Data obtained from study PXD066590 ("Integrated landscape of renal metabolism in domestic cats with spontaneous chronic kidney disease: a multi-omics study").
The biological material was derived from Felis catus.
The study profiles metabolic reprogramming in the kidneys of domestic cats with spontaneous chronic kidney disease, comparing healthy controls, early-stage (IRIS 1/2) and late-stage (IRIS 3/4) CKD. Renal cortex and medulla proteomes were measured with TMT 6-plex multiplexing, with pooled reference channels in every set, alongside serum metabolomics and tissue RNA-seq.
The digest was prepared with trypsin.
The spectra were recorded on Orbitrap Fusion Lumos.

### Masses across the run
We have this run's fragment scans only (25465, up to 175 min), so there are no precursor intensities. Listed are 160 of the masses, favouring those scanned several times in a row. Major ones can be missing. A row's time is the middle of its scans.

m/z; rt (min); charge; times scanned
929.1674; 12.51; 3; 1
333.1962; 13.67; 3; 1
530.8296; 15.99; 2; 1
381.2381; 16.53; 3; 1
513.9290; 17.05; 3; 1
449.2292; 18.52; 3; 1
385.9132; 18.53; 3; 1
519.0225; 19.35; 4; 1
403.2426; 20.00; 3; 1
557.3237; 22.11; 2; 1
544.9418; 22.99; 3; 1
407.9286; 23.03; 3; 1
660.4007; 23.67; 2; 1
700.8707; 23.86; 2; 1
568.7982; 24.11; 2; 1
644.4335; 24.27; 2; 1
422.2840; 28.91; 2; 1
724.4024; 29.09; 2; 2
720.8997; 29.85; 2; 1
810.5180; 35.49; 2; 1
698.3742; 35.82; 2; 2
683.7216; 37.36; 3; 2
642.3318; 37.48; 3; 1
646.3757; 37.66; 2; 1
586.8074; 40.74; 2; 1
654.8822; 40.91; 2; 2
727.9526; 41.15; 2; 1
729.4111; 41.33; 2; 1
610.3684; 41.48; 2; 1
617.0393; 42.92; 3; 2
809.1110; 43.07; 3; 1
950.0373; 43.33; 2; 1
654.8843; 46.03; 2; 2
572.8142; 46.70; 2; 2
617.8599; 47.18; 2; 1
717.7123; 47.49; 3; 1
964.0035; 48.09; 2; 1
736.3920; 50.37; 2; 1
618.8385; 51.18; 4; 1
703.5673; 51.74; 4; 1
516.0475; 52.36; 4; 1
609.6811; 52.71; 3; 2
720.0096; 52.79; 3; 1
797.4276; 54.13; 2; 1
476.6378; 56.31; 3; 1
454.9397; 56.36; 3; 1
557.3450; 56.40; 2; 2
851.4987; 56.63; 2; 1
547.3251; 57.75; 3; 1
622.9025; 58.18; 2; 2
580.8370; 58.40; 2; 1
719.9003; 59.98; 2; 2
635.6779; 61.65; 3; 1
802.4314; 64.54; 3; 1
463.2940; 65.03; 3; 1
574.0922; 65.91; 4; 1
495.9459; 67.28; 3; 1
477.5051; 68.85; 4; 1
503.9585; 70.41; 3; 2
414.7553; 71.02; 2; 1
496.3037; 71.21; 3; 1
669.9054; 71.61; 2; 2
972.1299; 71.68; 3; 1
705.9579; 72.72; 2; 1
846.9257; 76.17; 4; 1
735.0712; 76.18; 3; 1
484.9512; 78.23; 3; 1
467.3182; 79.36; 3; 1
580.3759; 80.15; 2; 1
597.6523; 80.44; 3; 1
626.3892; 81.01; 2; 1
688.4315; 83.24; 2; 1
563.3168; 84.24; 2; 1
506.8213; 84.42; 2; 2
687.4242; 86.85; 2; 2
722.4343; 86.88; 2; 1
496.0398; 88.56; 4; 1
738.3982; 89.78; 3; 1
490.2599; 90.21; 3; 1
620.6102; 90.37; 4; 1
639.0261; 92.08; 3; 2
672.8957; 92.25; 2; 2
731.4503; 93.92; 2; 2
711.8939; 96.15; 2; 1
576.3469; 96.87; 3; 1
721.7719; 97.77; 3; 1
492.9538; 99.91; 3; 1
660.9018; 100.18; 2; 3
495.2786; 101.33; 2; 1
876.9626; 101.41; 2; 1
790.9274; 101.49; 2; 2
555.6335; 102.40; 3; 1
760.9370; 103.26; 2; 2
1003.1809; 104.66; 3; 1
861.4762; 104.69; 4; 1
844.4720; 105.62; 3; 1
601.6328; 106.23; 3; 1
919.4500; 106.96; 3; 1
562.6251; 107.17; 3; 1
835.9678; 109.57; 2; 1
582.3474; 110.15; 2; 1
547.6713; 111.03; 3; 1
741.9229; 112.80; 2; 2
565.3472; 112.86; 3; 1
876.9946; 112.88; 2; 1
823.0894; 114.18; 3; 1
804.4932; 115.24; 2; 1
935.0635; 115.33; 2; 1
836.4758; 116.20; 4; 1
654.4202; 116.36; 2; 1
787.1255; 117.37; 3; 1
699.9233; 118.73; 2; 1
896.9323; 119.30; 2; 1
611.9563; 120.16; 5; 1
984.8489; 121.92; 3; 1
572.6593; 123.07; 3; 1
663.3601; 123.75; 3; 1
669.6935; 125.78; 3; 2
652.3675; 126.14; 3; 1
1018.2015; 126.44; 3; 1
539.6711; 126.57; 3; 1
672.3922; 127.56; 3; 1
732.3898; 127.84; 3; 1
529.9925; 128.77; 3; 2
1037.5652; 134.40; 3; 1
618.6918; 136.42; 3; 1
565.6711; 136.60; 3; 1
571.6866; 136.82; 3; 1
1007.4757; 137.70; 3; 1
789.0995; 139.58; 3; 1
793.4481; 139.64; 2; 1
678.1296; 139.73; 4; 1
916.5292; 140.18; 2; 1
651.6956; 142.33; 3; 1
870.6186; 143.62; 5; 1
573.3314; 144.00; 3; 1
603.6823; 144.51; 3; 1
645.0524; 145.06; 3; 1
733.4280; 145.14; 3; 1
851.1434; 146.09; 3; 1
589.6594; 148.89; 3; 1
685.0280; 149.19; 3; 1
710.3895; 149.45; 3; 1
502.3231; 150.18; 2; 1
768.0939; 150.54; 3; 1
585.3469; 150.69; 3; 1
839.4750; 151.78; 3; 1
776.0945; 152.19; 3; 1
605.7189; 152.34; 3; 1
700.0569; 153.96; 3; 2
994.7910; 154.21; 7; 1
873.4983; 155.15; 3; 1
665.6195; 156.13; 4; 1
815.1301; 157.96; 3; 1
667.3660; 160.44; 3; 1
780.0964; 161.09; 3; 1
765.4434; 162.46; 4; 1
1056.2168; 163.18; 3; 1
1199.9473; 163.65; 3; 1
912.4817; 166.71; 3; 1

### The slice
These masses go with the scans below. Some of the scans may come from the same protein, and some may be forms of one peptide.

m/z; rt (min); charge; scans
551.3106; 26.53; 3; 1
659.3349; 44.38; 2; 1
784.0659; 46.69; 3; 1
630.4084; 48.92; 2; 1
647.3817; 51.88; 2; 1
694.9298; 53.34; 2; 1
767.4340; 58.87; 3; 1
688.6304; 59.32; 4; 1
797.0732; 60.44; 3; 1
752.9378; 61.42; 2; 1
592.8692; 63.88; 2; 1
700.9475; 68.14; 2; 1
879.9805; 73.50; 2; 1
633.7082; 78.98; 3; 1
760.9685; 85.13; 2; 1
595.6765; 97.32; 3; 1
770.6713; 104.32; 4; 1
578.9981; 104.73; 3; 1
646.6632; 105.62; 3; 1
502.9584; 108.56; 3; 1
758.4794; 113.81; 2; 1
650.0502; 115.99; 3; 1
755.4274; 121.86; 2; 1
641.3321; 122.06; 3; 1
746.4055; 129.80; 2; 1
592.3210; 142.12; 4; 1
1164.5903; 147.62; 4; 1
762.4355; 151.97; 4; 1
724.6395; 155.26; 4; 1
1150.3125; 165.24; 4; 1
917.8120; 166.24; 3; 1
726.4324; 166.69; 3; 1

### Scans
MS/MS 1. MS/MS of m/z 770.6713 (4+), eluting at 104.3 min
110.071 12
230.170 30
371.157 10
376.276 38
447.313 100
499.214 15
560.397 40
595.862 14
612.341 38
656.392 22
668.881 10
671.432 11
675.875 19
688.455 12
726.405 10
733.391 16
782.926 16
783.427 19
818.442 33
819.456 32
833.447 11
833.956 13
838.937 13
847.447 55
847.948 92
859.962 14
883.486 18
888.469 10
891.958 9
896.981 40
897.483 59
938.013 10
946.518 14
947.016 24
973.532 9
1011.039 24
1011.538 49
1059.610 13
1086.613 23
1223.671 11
Shortlist: none found
Several fragments fit a peptide of similar m/z: (tmt)-VQAQYPGIHINNEVVEPSGEQIAK(tmt) (4+, m/z 770.42): 376.28 is y1, 447.31 is y2, 560.40 is y3, 656.39 is b4, 688.46 is y4, 819.46 is b5, 973.53 is b7, 1086.61 is b8, 1223.67 is b9

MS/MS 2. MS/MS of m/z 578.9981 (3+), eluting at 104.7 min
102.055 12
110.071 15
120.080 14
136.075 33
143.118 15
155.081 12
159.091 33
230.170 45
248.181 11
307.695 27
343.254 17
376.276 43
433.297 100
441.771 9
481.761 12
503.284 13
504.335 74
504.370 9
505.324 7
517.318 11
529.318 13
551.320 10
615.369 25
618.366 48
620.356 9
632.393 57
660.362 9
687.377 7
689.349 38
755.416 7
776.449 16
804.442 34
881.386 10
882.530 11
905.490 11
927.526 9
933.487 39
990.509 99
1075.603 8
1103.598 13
Shortlist: {"(tmt)-LSSTWEGIQAGK(tmt)": "99%"}
Source protein: Transaldolase (TALDO1, A0ABI7W701)
Assigned peaks: 376.28 is y1 +K(tmt), 433.30 is y2 +G, 504.34 is y3 +A, 632.39 is y4 +Q, 343.25 is b1 +(tmt)-L, 517.32 is b3 +SS, 618.37 is b4 +T, 804.44 is b5 +W, 933.49 is b6 +E, 990.51 is b7 +G, 1103.60 is b8 +I, 615.37 is y4-NH3, 776.45 is a5, 905.49 is a6, 1075.60 is a8, 102.06 is E immonium, 159.09 is W immonium, 230.17 is tag ion

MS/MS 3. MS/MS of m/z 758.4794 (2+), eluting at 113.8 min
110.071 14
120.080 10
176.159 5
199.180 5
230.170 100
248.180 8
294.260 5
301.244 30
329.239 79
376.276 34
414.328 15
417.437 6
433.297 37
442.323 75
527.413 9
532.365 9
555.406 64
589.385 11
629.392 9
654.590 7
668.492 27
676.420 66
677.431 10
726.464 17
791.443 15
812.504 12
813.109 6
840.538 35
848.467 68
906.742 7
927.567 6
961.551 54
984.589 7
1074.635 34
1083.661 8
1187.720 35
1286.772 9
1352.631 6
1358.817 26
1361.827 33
Shortlist: {"(tmt)-VIILGDSGVGK(tmt)": "99%"}
Source protein: Ras-related protein Rab-7a (RAB7A, A0ABI7WWQ7)
Assigned peaks: 376.28 is y1 +K(tmt), 433.30 is y2 +G, 532.37 is y3 +V, 589.39 is y4 +G, 676.42 is y5 +S, 791.44 is y6 +D, 848.47 is y7 +G, 961.55 is y8 +L, 1074.64 is y9 +I, 1187.72 is y10 +I, 329.24 is b1 +(tmt)-V, 442.32 is b2 +I, 555.41 is b3 +I, 668.49 is b4 +L, 840.54 is b6 +GD, 927.57 is b7 +S, 984.59 is b8 +G, 1083.66 is b9 +V, 301.24 is a1, 414.33 is a2, 527.41 is a3, 230.17 is tag ion

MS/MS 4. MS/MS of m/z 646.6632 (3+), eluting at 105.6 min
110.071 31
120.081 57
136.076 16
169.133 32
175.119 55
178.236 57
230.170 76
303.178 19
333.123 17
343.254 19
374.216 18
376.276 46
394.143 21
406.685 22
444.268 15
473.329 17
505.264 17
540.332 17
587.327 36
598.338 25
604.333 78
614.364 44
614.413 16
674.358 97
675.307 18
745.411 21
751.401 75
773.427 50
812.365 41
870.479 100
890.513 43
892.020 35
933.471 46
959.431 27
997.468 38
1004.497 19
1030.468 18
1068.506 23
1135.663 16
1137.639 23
Shortlist: {"(tmt)-M(ox)GAVFMDAPVSGGVGAAR": "99%"}
Source protein: 3-hydroxyisobutyrate dehydrogenase (HIBADH, A0ABI7XB76)
Assigned peaks: 175.12 is y1 +R, 374.22 is y4 +GAA, 587.33 is y7 +GGV, 674.36 is y8 +S, 773.43 is y9 +V, 870.48 is y10 +P, 505.26 is b3 +(tmt)-M(ox)GA, 604.33 is b4 +V, 751.40 is b5 +F, 997.47 is b7 +MD, 1068.51 is b8 +A, 540.33 is b4-CH4SO, 933.47 is b7-CH4SO, 394.14 is internal FMD, 120.08 is F immonium, 230.17 is tag ion

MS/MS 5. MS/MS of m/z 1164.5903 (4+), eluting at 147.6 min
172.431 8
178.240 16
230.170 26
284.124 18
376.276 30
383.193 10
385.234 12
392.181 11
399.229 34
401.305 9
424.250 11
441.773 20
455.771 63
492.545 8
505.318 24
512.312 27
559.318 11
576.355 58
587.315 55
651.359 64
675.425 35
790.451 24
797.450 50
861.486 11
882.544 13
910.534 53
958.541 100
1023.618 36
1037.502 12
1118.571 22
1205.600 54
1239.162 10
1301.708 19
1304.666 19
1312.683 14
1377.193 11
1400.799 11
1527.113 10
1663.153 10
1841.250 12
Shortlist: {"(tmt)-HGYPLIIYDVFPDAC(cam)K(tmt)EFQDAGEQVVSC(cam)PADVAEK(tmt)": "99%"}
Source protein: 3-hydroxyisobutyrate dehydrogenase (HIBADH, A0ABI7XB76)
Assigned peaks: 376.28 is y1 +K(tmt), 505.32 is y2 +E, 576.36 is y3 +A, 675.43 is y4 +V, 790.45 is y5 +D, 861.49 is y6 +A, 958.54 is y7 +P, 1118.57 is y8 +C(cam), 1205.60 is y9 +S, 1304.67 is y10 +V, 424.25 is b2 +(tmt)-HG, 587.32 is b3 +Y, 797.45 is b5 +PL, 399.23 is b5^2, 910.53 is b6 +I, 455.77 is b6^2, 1023.62 is b7 +I, 512.31 is b7^2, 1301.71 is b9 +YD, 651.36 is b9^2, 1312.68 is b18^2, 559.32 is a3, 882.54 is a6, 284.12 is internal PDA, 383.19 is internal PADV, 392.18 is internal IYD, 230.17 is tag ion

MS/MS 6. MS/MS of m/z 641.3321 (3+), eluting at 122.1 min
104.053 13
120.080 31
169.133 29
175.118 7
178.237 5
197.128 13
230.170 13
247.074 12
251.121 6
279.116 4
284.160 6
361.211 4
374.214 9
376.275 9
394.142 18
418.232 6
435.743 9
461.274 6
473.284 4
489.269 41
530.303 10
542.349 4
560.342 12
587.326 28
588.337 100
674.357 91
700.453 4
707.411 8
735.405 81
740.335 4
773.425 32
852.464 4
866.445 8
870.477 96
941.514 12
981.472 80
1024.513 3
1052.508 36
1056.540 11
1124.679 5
Relative to scan 4, this peptide measures about 15.99 Da lighter. Shared peaks include that scan's y1, y4, y7, y8, y9 and y10. Shifted by that mass: scan 4's b3 to 489.27, b4 to 588.34, b5 to 735.41, b7 to 981.47, b8 to 1052.51.
Shortlist: {"(tmt)-MGAVFMDAPVSGGVGAAR": "99%"}
Source protein: 3-hydroxyisobutyrate dehydrogenase (HIBADH, A0ABI7XB76)
Assigned peaks: 175.12 is y1 +R, 374.21 is y4 +GAA, 473.28 is y5 +V, 530.30 is y6 +G, 587.33 is y7 +G, 674.36 is y8 +S, 773.43 is y9 +V, 870.48 is y10 +P, 435.74 is y10^2, 941.51 is y11 +A, 1056.54 is y12 +D, 361.21 is b1 +(tmt)-M, 418.23 is b2 +G, 489.27 is b3 +A, 588.34 is b4 +V, 735.41 is b5 +F, 866.45 is b6 +M, 981.47 is b7 +D, 1052.51 is b8 +A, 852.46 is y10-H2O, 461.27 is a3, 560.34 is a4, 707.41 is a5, 1024.51 is a8, 169.13 is internal PV-CO, 197.13 is internal PV, 247.07 is internal MD, 251.12 is internal FM-CO, 279.12 is internal FM, 284.16 is internal PVS, 394.14 is internal FMD, 104.05 is M immonium, 120.08 is F immonium, 230.17 is tag ion

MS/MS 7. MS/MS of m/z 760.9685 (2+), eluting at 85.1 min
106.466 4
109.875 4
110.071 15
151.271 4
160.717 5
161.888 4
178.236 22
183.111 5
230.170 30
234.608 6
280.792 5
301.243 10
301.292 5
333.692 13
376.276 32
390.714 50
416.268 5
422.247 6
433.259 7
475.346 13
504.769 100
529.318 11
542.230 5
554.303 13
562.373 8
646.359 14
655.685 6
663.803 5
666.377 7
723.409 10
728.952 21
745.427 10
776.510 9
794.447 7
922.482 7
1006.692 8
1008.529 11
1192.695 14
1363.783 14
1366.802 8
Shortlist: {"(tmt)-VSTEVTLSVK(tmt)": "99%"}
Source protein: Phosphatidylinositol-3-phosphatase SAC1 (SACM1L, A0ABI8ALI2)
Assigned peaks: 376.28 is y1 +K(tmt), 475.35 is y2 +V, 562.37 is y3 +S, 776.51 is y5 +TL, 1192.70 is y9, 416.27 is b2 +(tmt)-VS, 646.36 is b4 +TE, 745.43 is b5 +V, 301.24 is a1, 230.17 is tag ion

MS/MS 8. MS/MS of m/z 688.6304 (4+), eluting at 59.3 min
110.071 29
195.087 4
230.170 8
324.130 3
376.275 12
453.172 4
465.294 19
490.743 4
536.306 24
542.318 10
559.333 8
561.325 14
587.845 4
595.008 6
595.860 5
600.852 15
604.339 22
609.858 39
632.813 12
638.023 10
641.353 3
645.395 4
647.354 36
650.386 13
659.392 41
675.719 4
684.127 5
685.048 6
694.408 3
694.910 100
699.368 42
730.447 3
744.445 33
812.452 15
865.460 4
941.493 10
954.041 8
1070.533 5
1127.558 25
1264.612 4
Shortlist: {"(tmt)-K(tmt)NLDSTTVAVHGEEIYC(cam)K(tmt)": "99%"}
Source protein: Cysteine and glycine-rich protein 1 (CSRP1, A0ABI7W8H2)
Assigned peaks: 376.28 is y1 +K(tmt), 536.31 is y2 +C(cam), 699.37 is y3 +Y, 812.45 is y4 +I, 941.49 is y5 +E, 1070.53 is y6 +E, 1127.56 is y7 +G, 1264.61 is y8 +H, 632.81 is y8^2, 465.29 is b4^2, 559.33 is b6^2 +ST, 609.86 is b7^2 +T, 659.39 is b8^2 +V, 694.91 is b9^2 +A, 744.45 is b10^2 +V, 542.32 is b11^3 +H, 561.33 is b12^3 +G, 604.34 is b13^3 +E, 647.35 is b14^3 +E, 685.05 is b15^3 +I, 600.85 is b7-H2O^2, 650.39 is b8-H2O^2, 684.13 is precursor-H2O^4, 195.09 is internal HG, 324.13 is internal HGE, 453.17 is internal HGEE, 110.07 is H immonium, 230.17 is tag ion

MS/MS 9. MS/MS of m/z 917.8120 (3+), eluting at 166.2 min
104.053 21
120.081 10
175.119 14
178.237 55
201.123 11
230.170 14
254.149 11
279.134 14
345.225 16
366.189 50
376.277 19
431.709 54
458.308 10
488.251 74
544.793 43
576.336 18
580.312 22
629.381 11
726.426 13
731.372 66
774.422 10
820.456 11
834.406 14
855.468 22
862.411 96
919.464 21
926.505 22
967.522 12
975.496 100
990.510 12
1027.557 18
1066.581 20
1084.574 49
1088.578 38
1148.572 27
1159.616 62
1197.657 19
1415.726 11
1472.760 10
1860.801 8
Shortlist: {"(tmt)-IC(cam)NNMLLAISMIGTAEAM(ox)NLGIR": "99%"}
Source protein: 3-hydroxyisobutyrate dehydrogenase (HIBADH, A0ABI7XB76)
Assigned peaks: 175.12 is y1 +R, 345.23 is y3 +GI, 458.31 is y4 +L, 919.46 is y8, 990.51 is y9 +A, 1148.57 is y11 +GT, 731.37 is b4, 862.41 is b5 +M, 975.50 is b6 +L, 1088.58 is b7 +L, 1159.62 is b8 +A, 726.43 is y7-CH4SO, 855.47 is y8-CH4SO, 926.51 is y9-CH4SO, 1027.56 is y10-CH4SO, 1084.57 is y11-CH4SO, 1197.66 is y12-CH4SO, 1415.73 is y14-CH4SO, 1472.76 is b11-H2O, 201.12 is internal IS, 104.05 is M immonium, 230.17 is tag ion

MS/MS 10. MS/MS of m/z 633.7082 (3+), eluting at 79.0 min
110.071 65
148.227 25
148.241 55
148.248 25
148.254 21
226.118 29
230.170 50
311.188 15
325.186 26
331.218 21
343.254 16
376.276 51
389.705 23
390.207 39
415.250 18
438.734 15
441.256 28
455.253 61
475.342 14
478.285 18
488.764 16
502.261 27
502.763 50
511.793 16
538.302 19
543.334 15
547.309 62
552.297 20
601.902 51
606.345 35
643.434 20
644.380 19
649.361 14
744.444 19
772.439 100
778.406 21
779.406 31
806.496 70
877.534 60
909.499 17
Shortlist: {"(tmt)-LAETQHIAPSFVK(tmt)": "99%"}
Source protein: AAA+ ATPase domain-containing protein (YME1L1, A0ABI7YY45)
Assigned peaks: 376.28 is y1 +K(tmt), 475.34 is y2 +V, 806.50 is y5 +PSF, 877.53 is y6 +A, 343.25 is b1 +(tmt)-L, 543.33 is b3 +AE, 644.38 is b4 +T, 772.44 is b5 +Q, 909.50 is b6 +H, 455.25 is b6^2, 511.79 is b7^2 +I, 547.31 is b8^2 +A, 744.44 is a5, 110.07 is H immonium, 230.17 is tag ion

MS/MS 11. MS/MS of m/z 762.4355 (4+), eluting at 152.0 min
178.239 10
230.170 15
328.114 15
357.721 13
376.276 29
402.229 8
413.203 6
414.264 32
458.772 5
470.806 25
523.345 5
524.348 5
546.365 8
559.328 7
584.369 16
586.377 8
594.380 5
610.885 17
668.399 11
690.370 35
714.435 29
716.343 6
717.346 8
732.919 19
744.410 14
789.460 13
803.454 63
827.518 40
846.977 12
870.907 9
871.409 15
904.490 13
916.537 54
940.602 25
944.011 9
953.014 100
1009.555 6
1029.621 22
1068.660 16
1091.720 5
Shortlist: {"(tmt)-ELSMIILLPDDIEDESTGLK(tmt)K(tmt)": "99%"}
Source protein: Serpin domain-containing protein (SERPINB1, A0ABI7ZJH1)
Assigned peaks: 376.28 is y1 +K(tmt), 1091.72 is y6, 546.37 is y6^2, 610.89 is y7^2 +E, 668.40 is y8^2 +D, 732.92 is y9^2 +E, 789.46 is y10^2 +I, 846.98 is y11^2 +D, 904.49 is y12^2 +D, 953.01 is y13^2 +P, 1009.56 is y14^2 +L, 559.33 is b3 +(tmt)-ELS, 690.37 is b4 +M, 803.45 is b5 +I, 916.54 is b6 +I, 1029.62 is b7 +L, 944.01 is y13-H2O^2, 328.11 is internal PDD, 230.17 is tag ion

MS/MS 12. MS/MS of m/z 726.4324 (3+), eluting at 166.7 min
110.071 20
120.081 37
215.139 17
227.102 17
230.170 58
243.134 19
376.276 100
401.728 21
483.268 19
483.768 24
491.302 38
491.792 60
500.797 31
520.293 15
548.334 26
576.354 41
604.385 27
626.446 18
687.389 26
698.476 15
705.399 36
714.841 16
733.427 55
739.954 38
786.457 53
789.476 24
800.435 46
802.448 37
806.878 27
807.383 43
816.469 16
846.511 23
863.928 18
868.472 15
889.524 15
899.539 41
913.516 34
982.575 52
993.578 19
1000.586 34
Shortlist: {"(tmt)-NLETVLTLAFLEIDK(tmt)": "99%"}
Source protein: PPM-type phosphatase domain-containing protein (PPM1K, A0ABI7ZDR5)
Assigned peaks: 376.28 is y1 +K(tmt), 491.30 is y2 +D, 604.39 is y3 +I, 733.43 is y4 +E, 846.51 is y5 +L, 993.58 is y6 +F, 687.39 is b4, 786.46 is b5 +V, 899.54 is b6 +L, 1000.59 is b7 +T, 982.58 is b7-H2O, 120.08 is F immonium, 230.17 is tag ion

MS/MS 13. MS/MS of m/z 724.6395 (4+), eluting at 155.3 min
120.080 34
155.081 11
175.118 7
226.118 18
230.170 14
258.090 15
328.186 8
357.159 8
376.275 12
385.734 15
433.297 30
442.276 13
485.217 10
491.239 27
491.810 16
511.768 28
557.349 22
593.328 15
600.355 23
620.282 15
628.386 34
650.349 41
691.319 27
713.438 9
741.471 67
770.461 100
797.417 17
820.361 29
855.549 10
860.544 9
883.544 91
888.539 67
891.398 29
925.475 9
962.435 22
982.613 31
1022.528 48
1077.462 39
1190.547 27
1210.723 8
Shortlist: none found
Several fragments fit a peptide of similar m/z: (tmt)-GLAELGLVLDAAEAEGVC(cam)R (3+, m/z 724.72): 175.12 is y1, 491.24 is y4, 600.36 is b4, 620.28 is y5, 691.32 is y6, 713.44 is b5, 770.46 is b6, 820.36 is y7, 883.54 is b7, 891.40 is y8, 962.44 is y9, 982.61 is b8, 1077.46 is y10, 1190.55 is y11, 1210.72 is b10

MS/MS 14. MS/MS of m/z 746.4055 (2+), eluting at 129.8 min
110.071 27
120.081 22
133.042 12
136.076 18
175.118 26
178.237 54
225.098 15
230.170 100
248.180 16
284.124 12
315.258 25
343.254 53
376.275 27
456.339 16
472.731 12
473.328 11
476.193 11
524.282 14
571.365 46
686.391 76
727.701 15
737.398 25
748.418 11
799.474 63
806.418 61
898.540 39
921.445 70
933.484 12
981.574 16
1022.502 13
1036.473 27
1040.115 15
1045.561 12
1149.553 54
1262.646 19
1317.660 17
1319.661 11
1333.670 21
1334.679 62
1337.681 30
Shortlist: {"(tmt)-LLDDLVTC(cam)ASR": "99%"}
Source protein: CD93 molecule (CD93, A0ABI7VVP1)
Assigned peaks: 175.12 is y1 +R, 806.42 is y7, 921.45 is y8 +D, 1036.47 is y9 +D, 1149.55 is y10 +L, 343.25 is b1 +(tmt)-L, 456.34 is b2 +L, 571.37 is b3 +D, 686.39 is b4 +D, 799.47 is b5 +L, 898.54 is b6 +V, 476.19 is y4-NH3, 981.57 is b7-H2O, 315.26 is a1, 737.40 is precursor-H2O^2, 133.04 is C(cam) immonium, 230.17 is tag ion

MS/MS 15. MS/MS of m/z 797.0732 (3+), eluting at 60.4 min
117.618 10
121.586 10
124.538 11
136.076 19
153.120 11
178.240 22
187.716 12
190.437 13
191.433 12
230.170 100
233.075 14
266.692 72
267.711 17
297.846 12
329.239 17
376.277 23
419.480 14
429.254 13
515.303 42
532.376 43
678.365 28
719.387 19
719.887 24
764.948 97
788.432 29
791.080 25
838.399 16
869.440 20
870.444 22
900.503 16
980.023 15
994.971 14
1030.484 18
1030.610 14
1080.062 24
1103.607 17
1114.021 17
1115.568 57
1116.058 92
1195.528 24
Shortlist: {"(tmt)-VADYC(cam)ENNYIQAADK(tmt)R via the M+1 peak": "99%"}
Source protein: Abl interactor 1 (ABI1, A0ABI7YS12)
Assigned peaks: 532.38 is y2 +K(tmt)R, 266.69 is y2^2, 1030.61 is y7, 994.97 is y14^2, 1030.48 is y15^2 +A, 329.24 is b1 +(tmt)-V, 515.30 is b3 +AD, 678.37 is b4 +Y, 838.40 is b5 +C(cam), 1195.53 is b8 +ENN, 900.50 is y6-NH3, 136.08 is Y immonium, 230.17 is tag ion

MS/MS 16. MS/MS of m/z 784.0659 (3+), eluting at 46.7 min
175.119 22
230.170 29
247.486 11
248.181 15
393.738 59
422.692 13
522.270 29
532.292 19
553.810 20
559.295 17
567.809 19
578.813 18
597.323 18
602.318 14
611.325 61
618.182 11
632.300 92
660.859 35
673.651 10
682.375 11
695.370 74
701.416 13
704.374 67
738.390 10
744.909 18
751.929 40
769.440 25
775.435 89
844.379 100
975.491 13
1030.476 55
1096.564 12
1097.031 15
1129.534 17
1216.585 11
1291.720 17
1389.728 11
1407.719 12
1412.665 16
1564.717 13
Shortlist: {"(tmt)-ALRTDYNASVSVPDSSGPER": "99%"}
Source protein: Heterogeneous nuclear ribonucleoprotein K (HNRNPK, A0ABI7WK84)
Assigned peaks: 175.12 is y1 +R, 632.30 is y6, 844.38 is y8 +PD, 422.69 is y8^2, 1030.48 is y10 +SV, 1129.53 is y11 +V, 1216.59 is y12 +S, 1564.72 is y15 +YNA, 393.74 is b5^2, 532.29 is b7^2 +YN, 567.81 is b8^2 +A, 611.33 is b9^2 +S, 660.86 is b10^2 +V, 704.37 is b11^2 +S, 975.49 is b17^2, 769.44 is b5-NH3, 559.30 is b8-NH3^2, 602.32 is b9-H2O^2, 1389.73 is b11-H2O, 695.37 is b11-H2O^2, 744.91 is b12-H2O^2, 230.17 is tag ion

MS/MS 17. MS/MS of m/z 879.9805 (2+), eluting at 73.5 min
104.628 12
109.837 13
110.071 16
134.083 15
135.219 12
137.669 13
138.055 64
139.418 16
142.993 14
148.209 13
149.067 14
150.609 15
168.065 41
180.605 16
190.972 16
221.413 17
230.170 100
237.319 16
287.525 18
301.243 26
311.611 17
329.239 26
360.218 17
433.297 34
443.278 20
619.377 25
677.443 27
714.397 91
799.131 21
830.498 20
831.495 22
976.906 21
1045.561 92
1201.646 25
Shortlist: {"(tmt)-VNVGDPNSQWGK(tmt)": "90%"}
Source protein: Complement C2 (C2, A0ABI7YSI3)
Assigned peaks: 433.30 is y2 +GK(tmt), 619.38 is y3 +W, 1045.56 is y7, 329.24 is b1 +(tmt)-V, 443.28 is b2 +N, 714.40 is b5 +VGD, 301.24 is a1, 230.17 is tag ion

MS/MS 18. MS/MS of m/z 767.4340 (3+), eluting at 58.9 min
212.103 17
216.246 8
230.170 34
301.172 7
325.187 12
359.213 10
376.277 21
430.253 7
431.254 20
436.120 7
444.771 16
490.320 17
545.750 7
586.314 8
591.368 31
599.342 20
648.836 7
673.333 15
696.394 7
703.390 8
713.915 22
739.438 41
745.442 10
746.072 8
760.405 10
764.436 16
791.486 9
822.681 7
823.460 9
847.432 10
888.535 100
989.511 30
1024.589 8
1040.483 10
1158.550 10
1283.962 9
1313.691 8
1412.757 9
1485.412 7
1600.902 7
Shortlist: {"AASGTK(tmt)EDPNLVPSITNK(tmt)": "99%"}
Source protein: Cytochrome c oxidase subunit 5B, mitochondrial (COX5B, A0ABI7XDT4)
Assigned peaks: 376.28 is y1 +K(tmt), 490.32 is y2 +N, 591.37 is y3 +T, 791.49 is y5 +SI, 888.54 is y6 +P, 444.77 is y6^2, 713.92 is y11^2, 745.44 is b6, 989.51 is b8 +ED, 1313.69 is b11 +PNL, 1412.76 is b12 +V, 212.10 is b3-H2O, 648.84 is b11-NH3^2, 325.19 is internal PNL, 230.17 is tag ion

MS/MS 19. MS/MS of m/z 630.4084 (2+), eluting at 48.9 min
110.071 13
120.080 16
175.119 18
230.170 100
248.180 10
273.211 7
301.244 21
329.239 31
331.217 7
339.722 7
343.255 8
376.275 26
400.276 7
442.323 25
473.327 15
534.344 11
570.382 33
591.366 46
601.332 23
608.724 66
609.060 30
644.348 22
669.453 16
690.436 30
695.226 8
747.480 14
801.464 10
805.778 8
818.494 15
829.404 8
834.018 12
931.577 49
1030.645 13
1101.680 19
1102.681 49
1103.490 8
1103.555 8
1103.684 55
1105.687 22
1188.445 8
Shortlist: {"(tmt)-VLQVGSAK(tmt)": "99%"}
Source protein: tryptophan--tRNA ligase (WARS2, A0ABI7Z8J9)
Assigned peaks: 376.28 is y1 +K(tmt), 534.34 is y3 +SA, 591.37 is y4 +G, 690.44 is y5 +V, 818.49 is y6 +Q, 931.58 is y7 +L, 329.24 is b1 +(tmt)-V, 442.32 is b2 +L, 570.38 is b3 +Q, 669.45 is b4 +V, 801.46 is y6-NH3, 301.24 is a1, 230.17 is tag ion

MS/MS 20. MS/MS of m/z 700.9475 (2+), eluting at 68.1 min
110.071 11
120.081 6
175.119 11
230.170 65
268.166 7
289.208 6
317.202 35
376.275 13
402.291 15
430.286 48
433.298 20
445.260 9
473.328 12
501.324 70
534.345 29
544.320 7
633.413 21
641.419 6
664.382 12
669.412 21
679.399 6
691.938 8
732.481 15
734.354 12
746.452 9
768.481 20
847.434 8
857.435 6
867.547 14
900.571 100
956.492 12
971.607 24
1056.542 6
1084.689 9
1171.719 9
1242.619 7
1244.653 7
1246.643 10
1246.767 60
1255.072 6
Shortlist: {"(tmt)-SLAPAVVTGK(tmt)": "99%"}
Source protein: Aquaporin-2 (AQP2, A0ABI8A8N2)
Assigned peaks: 376.28 is y1 +K(tmt), 433.30 is y2 +G, 534.35 is y3 +T, 633.41 is y4 +V, 732.48 is y5 +V, 900.57 is y7 +PA, 971.61 is y8 +A, 1084.69 is y9 +L, 317.20 is b1 +(tmt)-S, 430.29 is b2 +L, 501.32 is b3 +A, 669.41 is b5 +PA, 768.48 is b6 +V, 867.55 is b7 +V, 289.21 is a1, 402.29 is a2, 473.33 is a3, 641.42 is a5, 691.94 is precursor-H2O^2, 268.17 is internal PAV, 230.17 is tag ion

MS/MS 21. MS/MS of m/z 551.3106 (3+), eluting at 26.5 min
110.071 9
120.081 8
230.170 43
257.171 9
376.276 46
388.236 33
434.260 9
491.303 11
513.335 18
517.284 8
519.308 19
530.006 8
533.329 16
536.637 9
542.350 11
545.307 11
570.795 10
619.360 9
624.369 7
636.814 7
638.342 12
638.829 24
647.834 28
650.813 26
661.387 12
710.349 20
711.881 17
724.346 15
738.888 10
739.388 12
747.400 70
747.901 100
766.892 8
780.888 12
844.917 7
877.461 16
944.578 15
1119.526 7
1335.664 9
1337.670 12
Shortlist: {"(tmt)-FGVQTDRQDK(tmt)": "99%"}
Source protein: SH3 domain-containing protein (CTTN, A0ABI8AHT1)
Assigned peaks: 376.28 is y1 +K(tmt), 491.30 is y2 +D, 619.36 is y3 +Q, 388.24 is y4^2 +R, 638.34 is y9^2, 434.26 is b2 +(tmt)-FG, 533.33 is b3 +V, 661.39 is b4 +Q, 877.46 is b6 +TD, 517.28 is b7^2 +R, 638.83 is b9^2 +QD, 545.31 is precursor-H2O^3, 120.08 is F immonium, 230.17 is tag ion

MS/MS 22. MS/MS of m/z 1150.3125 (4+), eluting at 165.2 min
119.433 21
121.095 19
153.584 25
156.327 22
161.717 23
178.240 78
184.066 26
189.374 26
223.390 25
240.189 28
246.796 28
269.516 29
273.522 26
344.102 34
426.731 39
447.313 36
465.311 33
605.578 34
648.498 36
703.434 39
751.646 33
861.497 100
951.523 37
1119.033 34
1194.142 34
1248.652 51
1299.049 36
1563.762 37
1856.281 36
Shortlist: {"(tmt)-NLTFM(ox)VGGVEDEFAAAQELLGC(cam)MGSNVVYC(cam)GAVGTGQAAK(tmt) via the M+2 peak": "55%", "another sequence or form": "45%"}
Source protein: 3-hydroxyisobutyrate dehydrogenase (HIBADH, A0ABI7XB76), if the peptide is right
Assigned peaks: 447.31 is y2 +AK(tmt), 703.43 is y5 +GQA, 861.50 is y7 +GT, 1248.65 is y11, 951.52 is b6

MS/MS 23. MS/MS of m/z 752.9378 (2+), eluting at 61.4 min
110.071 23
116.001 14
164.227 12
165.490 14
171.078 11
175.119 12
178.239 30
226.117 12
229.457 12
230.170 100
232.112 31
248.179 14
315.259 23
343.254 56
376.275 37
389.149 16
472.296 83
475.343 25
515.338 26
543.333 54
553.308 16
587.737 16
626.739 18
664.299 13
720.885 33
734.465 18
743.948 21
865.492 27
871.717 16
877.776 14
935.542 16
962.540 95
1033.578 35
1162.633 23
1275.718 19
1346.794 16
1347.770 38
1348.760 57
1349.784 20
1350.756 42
Shortlist: {"(tmt)-LEAPPPTPGQLR": "99%"}
Source protein: Transmembrane protein 65 (TMEM65, A0ABI7YJ52)
Assigned peaks: 175.12 is y1 +R, 865.49 is y8, 962.54 is y9 +P, 1033.58 is y10 +A, 1162.63 is y11 +E, 343.25 is b1 +(tmt)-L, 472.30 is b2 +E, 543.33 is b3 +A, 935.54 is b7, 553.31 is y5-NH3, 315.26 is a1, 515.34 is a3, 230.17 is tag ion

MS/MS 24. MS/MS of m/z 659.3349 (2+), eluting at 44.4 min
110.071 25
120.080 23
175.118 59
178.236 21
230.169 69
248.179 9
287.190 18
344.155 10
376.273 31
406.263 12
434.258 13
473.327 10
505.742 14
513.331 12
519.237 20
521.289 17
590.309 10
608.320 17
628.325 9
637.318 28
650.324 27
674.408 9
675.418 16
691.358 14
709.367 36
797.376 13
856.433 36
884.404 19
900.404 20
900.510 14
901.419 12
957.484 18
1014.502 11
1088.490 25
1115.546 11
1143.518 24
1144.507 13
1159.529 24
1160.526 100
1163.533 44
Shortlist: {"(tmt)-GFSSTFTGER": "99%"}
Source protein: Cobalamin adenosyltransferase-like domain-containing protein (MMAB, A0ABI8AGD9)
Assigned peaks: 175.12 is y1 +R, 797.38 is y7, 884.40 is y8 +S, 287.19 is b1 +(tmt)-G, 434.26 is b2 +F, 521.29 is b3 +S, 608.32 is b4 +S, 709.37 is b5 +T, 856.43 is b6 +F, 957.48 is b7 +T, 1014.50 is b8 +G, 344.16 is y3-NH3, 590.31 is b4-H2O, 691.36 is b5-H2O, 406.26 is a2, 650.32 is precursor-H2O^2, 120.08 is F immonium, 230.17 is tag ion

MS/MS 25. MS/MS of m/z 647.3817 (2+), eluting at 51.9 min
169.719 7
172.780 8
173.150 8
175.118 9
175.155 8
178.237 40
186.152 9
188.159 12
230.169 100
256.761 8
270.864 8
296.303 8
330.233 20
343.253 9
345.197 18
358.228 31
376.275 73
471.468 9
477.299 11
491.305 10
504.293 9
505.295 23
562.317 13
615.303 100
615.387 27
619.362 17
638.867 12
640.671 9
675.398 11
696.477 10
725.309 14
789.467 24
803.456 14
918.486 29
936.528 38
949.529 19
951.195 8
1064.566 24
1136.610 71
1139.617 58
Shortlist: {"(tmt)-QFGLQDK(tmt)": "99%"}
Source protein: Lipase maturation factor (LMF2, A0ABI7Z643)
Assigned peaks: 376.28 is y1 +K(tmt), 491.31 is y2 +D, 619.36 is y3 +Q, 789.47 is y5 +GL, 936.53 is y6 +F, 358.23 is b1 +(tmt)-Q, 505.30 is b2 +F, 562.32 is b3 +G, 675.40 is b4 +L, 803.46 is b5 +Q, 918.49 is b6 +D, 330.23 is a1, 477.30 is a2, 638.87 is precursor-NH3^2, 230.17 is tag ion

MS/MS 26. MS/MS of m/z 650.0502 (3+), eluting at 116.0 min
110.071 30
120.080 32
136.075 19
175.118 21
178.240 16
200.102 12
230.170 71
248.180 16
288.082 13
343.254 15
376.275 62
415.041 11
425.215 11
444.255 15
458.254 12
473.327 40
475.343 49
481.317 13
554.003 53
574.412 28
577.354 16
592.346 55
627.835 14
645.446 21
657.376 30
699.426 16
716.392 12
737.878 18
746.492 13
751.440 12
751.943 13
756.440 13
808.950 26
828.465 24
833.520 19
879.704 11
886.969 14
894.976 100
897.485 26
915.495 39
Shortlist: {"(tmt)-ILDQESLSSTAVVK(tmt)": "99%"}
Source protein: PH domain-containing protein (AFAP1L2, A0ABI7W349)
Assigned peaks: 376.28 is y1 +K(tmt), 475.34 is y2 +V, 574.41 is y3 +V, 645.45 is y4 +A, 746.49 is y5 +T, 833.52 is y6 +S, 343.25 is b1 +(tmt)-I, 699.43 is b4 +LDQ, 828.47 is b5 +E, 915.50 is b6 +S, 897.49 is b6-H2O, 230.17 is tag ion

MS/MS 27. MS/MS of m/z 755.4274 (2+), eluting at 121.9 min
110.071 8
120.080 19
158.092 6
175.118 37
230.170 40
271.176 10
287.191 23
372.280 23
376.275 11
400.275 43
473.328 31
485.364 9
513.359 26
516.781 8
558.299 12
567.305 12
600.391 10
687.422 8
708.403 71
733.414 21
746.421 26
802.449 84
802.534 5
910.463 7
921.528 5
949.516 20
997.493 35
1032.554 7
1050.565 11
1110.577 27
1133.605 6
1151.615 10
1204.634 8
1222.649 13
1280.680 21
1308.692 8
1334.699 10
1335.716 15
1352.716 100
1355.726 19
Shortlist: {"(tmt)-QRGHNVETALR": "99%"}
Source protein: Heat shock protein family A (Hsp70) member 12B (HSPA12B, A0ABI8AJT4)
Assigned peaks: 175.12 is y1 +R, 802.45 is y7, 708.40 is b4, 921.53 is b6 +NV, 1050.57 is b7 +E, 1151.62 is b8 +T, 1222.65 is b9 +A, 1335.72 is b10 +L, 158.09 is y1-NH3, 271.18 is y2-NH3, 1032.55 is b7-H2O, 516.78 is b7-H2O^2, 1133.61 is b8-H2O, 567.31 is b8-H2O^2, 1204.63 is b9-H2O, 746.42 is precursor-H2O^2, 110.07 is H immonium, 230.17 is tag ion

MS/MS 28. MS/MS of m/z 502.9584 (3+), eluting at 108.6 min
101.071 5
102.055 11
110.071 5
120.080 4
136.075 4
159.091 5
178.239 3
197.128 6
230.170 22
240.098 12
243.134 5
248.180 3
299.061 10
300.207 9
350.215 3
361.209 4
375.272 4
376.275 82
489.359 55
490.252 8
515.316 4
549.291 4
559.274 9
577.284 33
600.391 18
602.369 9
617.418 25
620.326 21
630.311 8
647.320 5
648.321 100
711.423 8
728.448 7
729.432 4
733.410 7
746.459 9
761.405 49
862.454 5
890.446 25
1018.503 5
Shortlist: {"(tmt)-MESALEQLK(tmt)": "99%"}
Source protein: Transaldolase (TALDO1, A0ABI7W701)
Assigned peaks: 376.28 is y1 +K(tmt), 489.36 is y2 +L, 617.42 is y3 +Q, 746.46 is y4 +E, 361.21 is b1 +(tmt)-M, 490.25 is b2 +E, 577.28 is b3 +S, 648.32 is b4 +A, 761.41 is b5 +L, 890.45 is b6 +E, 1018.50 is b7 +Q, 600.39 is y3-NH3, 728.45 is y4-H2O, 729.43 is y4-NH3, 559.27 is b3-H2O, 630.31 is b4-H2O, 549.29 is a3, 620.33 is a4, 733.41 is a5, 862.45 is a6, 243.13 is internal LE, 101.07 is Q immonium, 102.06 is E immonium, 230.17 is tag ion

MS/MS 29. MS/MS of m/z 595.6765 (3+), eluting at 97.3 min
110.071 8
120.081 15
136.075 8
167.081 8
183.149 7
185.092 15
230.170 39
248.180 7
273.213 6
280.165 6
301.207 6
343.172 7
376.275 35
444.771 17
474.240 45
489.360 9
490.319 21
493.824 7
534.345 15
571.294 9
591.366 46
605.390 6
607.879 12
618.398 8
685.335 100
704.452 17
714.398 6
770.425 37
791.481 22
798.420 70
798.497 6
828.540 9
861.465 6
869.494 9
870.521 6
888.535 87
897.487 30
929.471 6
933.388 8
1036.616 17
Compared with scan 18, the neutral mass is about 515.27 Da lighter. Recurring here: scan 18's y1, y2, y3, y5, y6 and y6^2. Shifted by that mass: that scan's b8 to 474.24 (b2 here), b11 to 798.42 (b5 here), b12 to 897.49 (b6 here).
Shortlist: {"(tmt)-EDPNLVPSITNK(tmt)": "99%"}
Source protein: Cytochrome c oxidase subunit 5B, mitochondrial (COX5B, A0ABI7XDT4)
Assigned peaks: 376.28 is y1 +K(tmt), 490.32 is y2 +N, 591.37 is y3 +T, 704.45 is y4 +I, 791.48 is y5 +S, 888.54 is y6 +P, 444.77 is y6^2, 474.24 is b2 +(tmt)-ED, 571.29 is b3 +P, 685.34 is b4 +N, 798.42 is b5 +L, 897.49 is b6 +V, 870.52 is y6-H2O, 770.43 is a5, 869.49 is a6, 167.08 is internal PS-H2O, 185.09 is internal PS, 230.17 is tag ion

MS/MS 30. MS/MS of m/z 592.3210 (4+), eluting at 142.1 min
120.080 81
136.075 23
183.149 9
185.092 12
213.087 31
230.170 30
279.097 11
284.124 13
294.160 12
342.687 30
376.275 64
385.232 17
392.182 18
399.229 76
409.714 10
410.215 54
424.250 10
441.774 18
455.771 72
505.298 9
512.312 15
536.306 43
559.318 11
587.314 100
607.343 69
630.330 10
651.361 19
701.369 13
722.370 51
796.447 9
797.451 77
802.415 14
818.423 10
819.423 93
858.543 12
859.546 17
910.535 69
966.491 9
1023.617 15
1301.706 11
Relative to scan 5, the neutral mass is about 2289.08 Da lighter. Recurring here: that scan's b5^2, b6, b6^2, b7, b7^2, b9, b9^2 and y1.
Shortlist: {"(tmt)-HGYPLIIYDVFPDAC(cam)K(tmt)": "99%"}
Source protein: 3-hydroxyisobutyrate dehydrogenase (HIBADH, A0ABI7XB76)
Assigned peaks: 376.28 is y1 +K(tmt), 536.31 is y2 +C(cam), 607.34 is y3 +A, 722.37 is y4 +D, 819.42 is y5 +P, 410.22 is y5^2, 966.49 is y6 +F, 424.25 is b2 +(tmt)-HG, 587.31 is b3 +Y, 294.16 is b3^2, 342.69 is b4^2 +P, 797.45 is b5 +L, 399.23 is b5^2, 910.54 is b6 +I, 455.77 is b6^2, 1023.62 is b7 +I, 512.31 is b7^2, 1301.71 is b9 +YD, 651.36 is b9^2, 559.32 is a3, 185.09 is internal PD-CO, 213.09 is internal PD, 279.10 is internal YD, 284.12 is internal PDA, 392.18 is internal IYD, 120.08 is F immonium, 136.08 is Y immonium, 230.17 is tag ion

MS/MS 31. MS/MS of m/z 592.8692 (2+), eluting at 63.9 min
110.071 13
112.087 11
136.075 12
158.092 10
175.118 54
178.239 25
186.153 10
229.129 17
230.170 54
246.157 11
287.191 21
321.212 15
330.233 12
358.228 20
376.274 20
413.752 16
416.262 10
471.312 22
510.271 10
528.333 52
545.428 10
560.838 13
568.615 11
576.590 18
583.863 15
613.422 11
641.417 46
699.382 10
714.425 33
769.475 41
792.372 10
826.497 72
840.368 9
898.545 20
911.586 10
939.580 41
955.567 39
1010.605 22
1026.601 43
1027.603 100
Shortlist: {"(tmt)-GALGIQGLAR": "99%"}
Source protein: EF-hand domain-containing protein (CAPS, A0ABI7ZW86)
Assigned peaks: 175.12 is y1 +R, 246.16 is y2 +A, 416.26 is y4 +GL, 714.43 is y7 +GIQ, 898.55 is y9 +AL, 287.19 is b1 +(tmt)-G, 358.23 is b2 +A, 471.31 is b3 +L, 528.33 is b4 +G, 641.42 is b5 +I, 769.48 is b6 +Q, 826.50 is b7 +G, 939.58 is b8 +L, 158.09 is y1-NH3, 229.13 is y2-NH3, 330.23 is a2, 613.42 is a5, 911.59 is a8, 583.86 is precursor-H2O^2, 112.09 is R-NH3 immonium, 230.17 is tag ion

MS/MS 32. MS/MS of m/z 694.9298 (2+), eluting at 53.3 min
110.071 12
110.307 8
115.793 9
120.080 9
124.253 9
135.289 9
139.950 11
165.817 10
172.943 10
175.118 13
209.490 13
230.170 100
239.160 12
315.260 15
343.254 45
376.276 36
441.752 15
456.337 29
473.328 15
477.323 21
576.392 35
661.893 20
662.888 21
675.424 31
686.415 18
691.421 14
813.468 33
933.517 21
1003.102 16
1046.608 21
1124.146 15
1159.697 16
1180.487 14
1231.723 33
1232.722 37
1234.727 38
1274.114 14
Shortlist: {"(tmt)-LIQNDVTK(tmt)": "99%"}
Source protein: Lipase maturation factor (LMF2, A0ABI7Z643)
Assigned peaks: 376.28 is y1 +K(tmt), 477.32 is y2 +T, 576.39 is y3 +V, 691.42 is y4 +D, 933.52 is y6 +QN, 1046.61 is y7 +I, 343.25 is b1 +(tmt)-L, 456.34 is b2 +I, 813.47 is b5 +QND, 315.26 is a1, 686.42 is precursor-NH3^2, 230.17 is tag ion

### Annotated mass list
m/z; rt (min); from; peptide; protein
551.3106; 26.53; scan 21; (tmt)-FGVQTDRQDK(tmt); CTTN
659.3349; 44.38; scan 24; (tmt)-GFSSTFTGER; MMAB
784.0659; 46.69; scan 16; (tmt)-ALRTDYNASVSVPDSSGPER; HNRNPK
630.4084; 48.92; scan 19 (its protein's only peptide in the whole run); (tmt)-VLQVGSAK(tmt); WARS2 (rests on one peptide)
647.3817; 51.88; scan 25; (tmt)-QFGLQDK(tmt); LMF2
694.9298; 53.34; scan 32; (tmt)-LIQNDVTK(tmt); LMF2
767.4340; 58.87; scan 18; AASGTK(tmt)EDPNLVPSITNK(tmt); COX5B
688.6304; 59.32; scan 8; (tmt)-K(tmt)NLDSTTVAVHGEEIYC(cam)K(tmt); CSRP1
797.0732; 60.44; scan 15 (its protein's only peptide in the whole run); (tmt)-VADYC(cam)ENNYIQAADK(tmt)R via the M+1 peak; ABI1 (rests on one peptide)
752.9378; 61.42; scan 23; (tmt)-LEAPPPTPGQLR; TMEM65
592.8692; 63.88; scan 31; (tmt)-GALGIQGLAR; CAPS
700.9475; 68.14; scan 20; (tmt)-SLAPAVVTGK(tmt); AQP2
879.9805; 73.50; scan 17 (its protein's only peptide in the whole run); (tmt)-VNVGDPNSQWGK(tmt); Complement C2 (A0ABI7YSI3) (rests on one peptide)
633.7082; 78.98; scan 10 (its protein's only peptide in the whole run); (tmt)-LAETQHIAPSFVK(tmt); YME1L1 (rests on one peptide)
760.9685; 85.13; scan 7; (tmt)-VSTEVTLSVK(tmt); SACM1L
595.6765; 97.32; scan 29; (tmt)-EDPNLVPSITNK(tmt); COX5B
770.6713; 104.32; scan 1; unlabelled; -
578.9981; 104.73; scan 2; (tmt)-LSSTWEGIQAGK(tmt); TALDO1
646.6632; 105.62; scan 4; (tmt)-M(ox)GAVFMDAPVSGGVGAAR; HIBADH
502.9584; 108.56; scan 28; (tmt)-MESALEQLK(tmt); TALDO1
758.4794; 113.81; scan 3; (tmt)-VIILGDSGVGK(tmt); RAB7A
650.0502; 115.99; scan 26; (tmt)-ILDQESLSSTAVVK(tmt); AFAP1L2
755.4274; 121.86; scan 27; (tmt)-QRGHNVETALR; HSPA12B
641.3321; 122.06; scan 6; (tmt)-MGAVFMDAPVSGGVGAAR; HIBADH
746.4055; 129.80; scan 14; (tmt)-LLDDLVTC(cam)ASR; CD93
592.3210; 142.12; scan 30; (tmt)-HGYPLIIYDVFPDAC(cam)K(tmt); HIBADH
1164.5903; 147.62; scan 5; (tmt)-HGYPLIIYDVFPDAC(cam)K(tmt)EFQDAGEQVVSC(cam)PADVAEK(tmt); HIBADH
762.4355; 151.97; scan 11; (tmt)-ELSMIILLPDDIEDESTGLK(tmt)K(tmt); SERPINB1
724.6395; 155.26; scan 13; unlabelled; -
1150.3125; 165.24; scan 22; (tmt)-NLTFM(ox)VGGVEDEFAAAQELLGC(cam)MGSNVVYC(cam)GAVGTGQAAK(tmt) via the M+2 peak (uncertain); HIBADH, if the peptide is right
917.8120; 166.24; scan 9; (tmt)-IC(cam)NNMLLAISMIGTAEAM(ox)NLGIR; HIBADH
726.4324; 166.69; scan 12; (tmt)-NLETVLTLAFLEIDK(tmt); PPM1K

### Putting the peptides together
- Scans 2 and 28: 2 peptides of Transaldolase (TALDO1, A0ABI7W701). These scans cover residues 11-19 and 143-154 of its 364 residues.
- Scans 4, 5, 6, 9 and 30: 4 peptides of 3-hydroxyisobutyrate dehydrogenase (HIBADH, A0ABI7XB76). These scans cover residues 61-95, 150-167 and 210-232 of its 336 residues. Scan 22 may belong here too.
- Scans 18 and 29: 2 peptides of Cytochrome c oxidase subunit 5B, mitochondrial (COX5B, A0ABI7XDT4). These scans cover residues 69-86 of its 129 residues.
- Scans 25 and 32: 2 peptides of Lipase maturation factor (LMF2, A0ABI7Z643). These scans cover residues 539-546 and 601-607 of its 706 residues.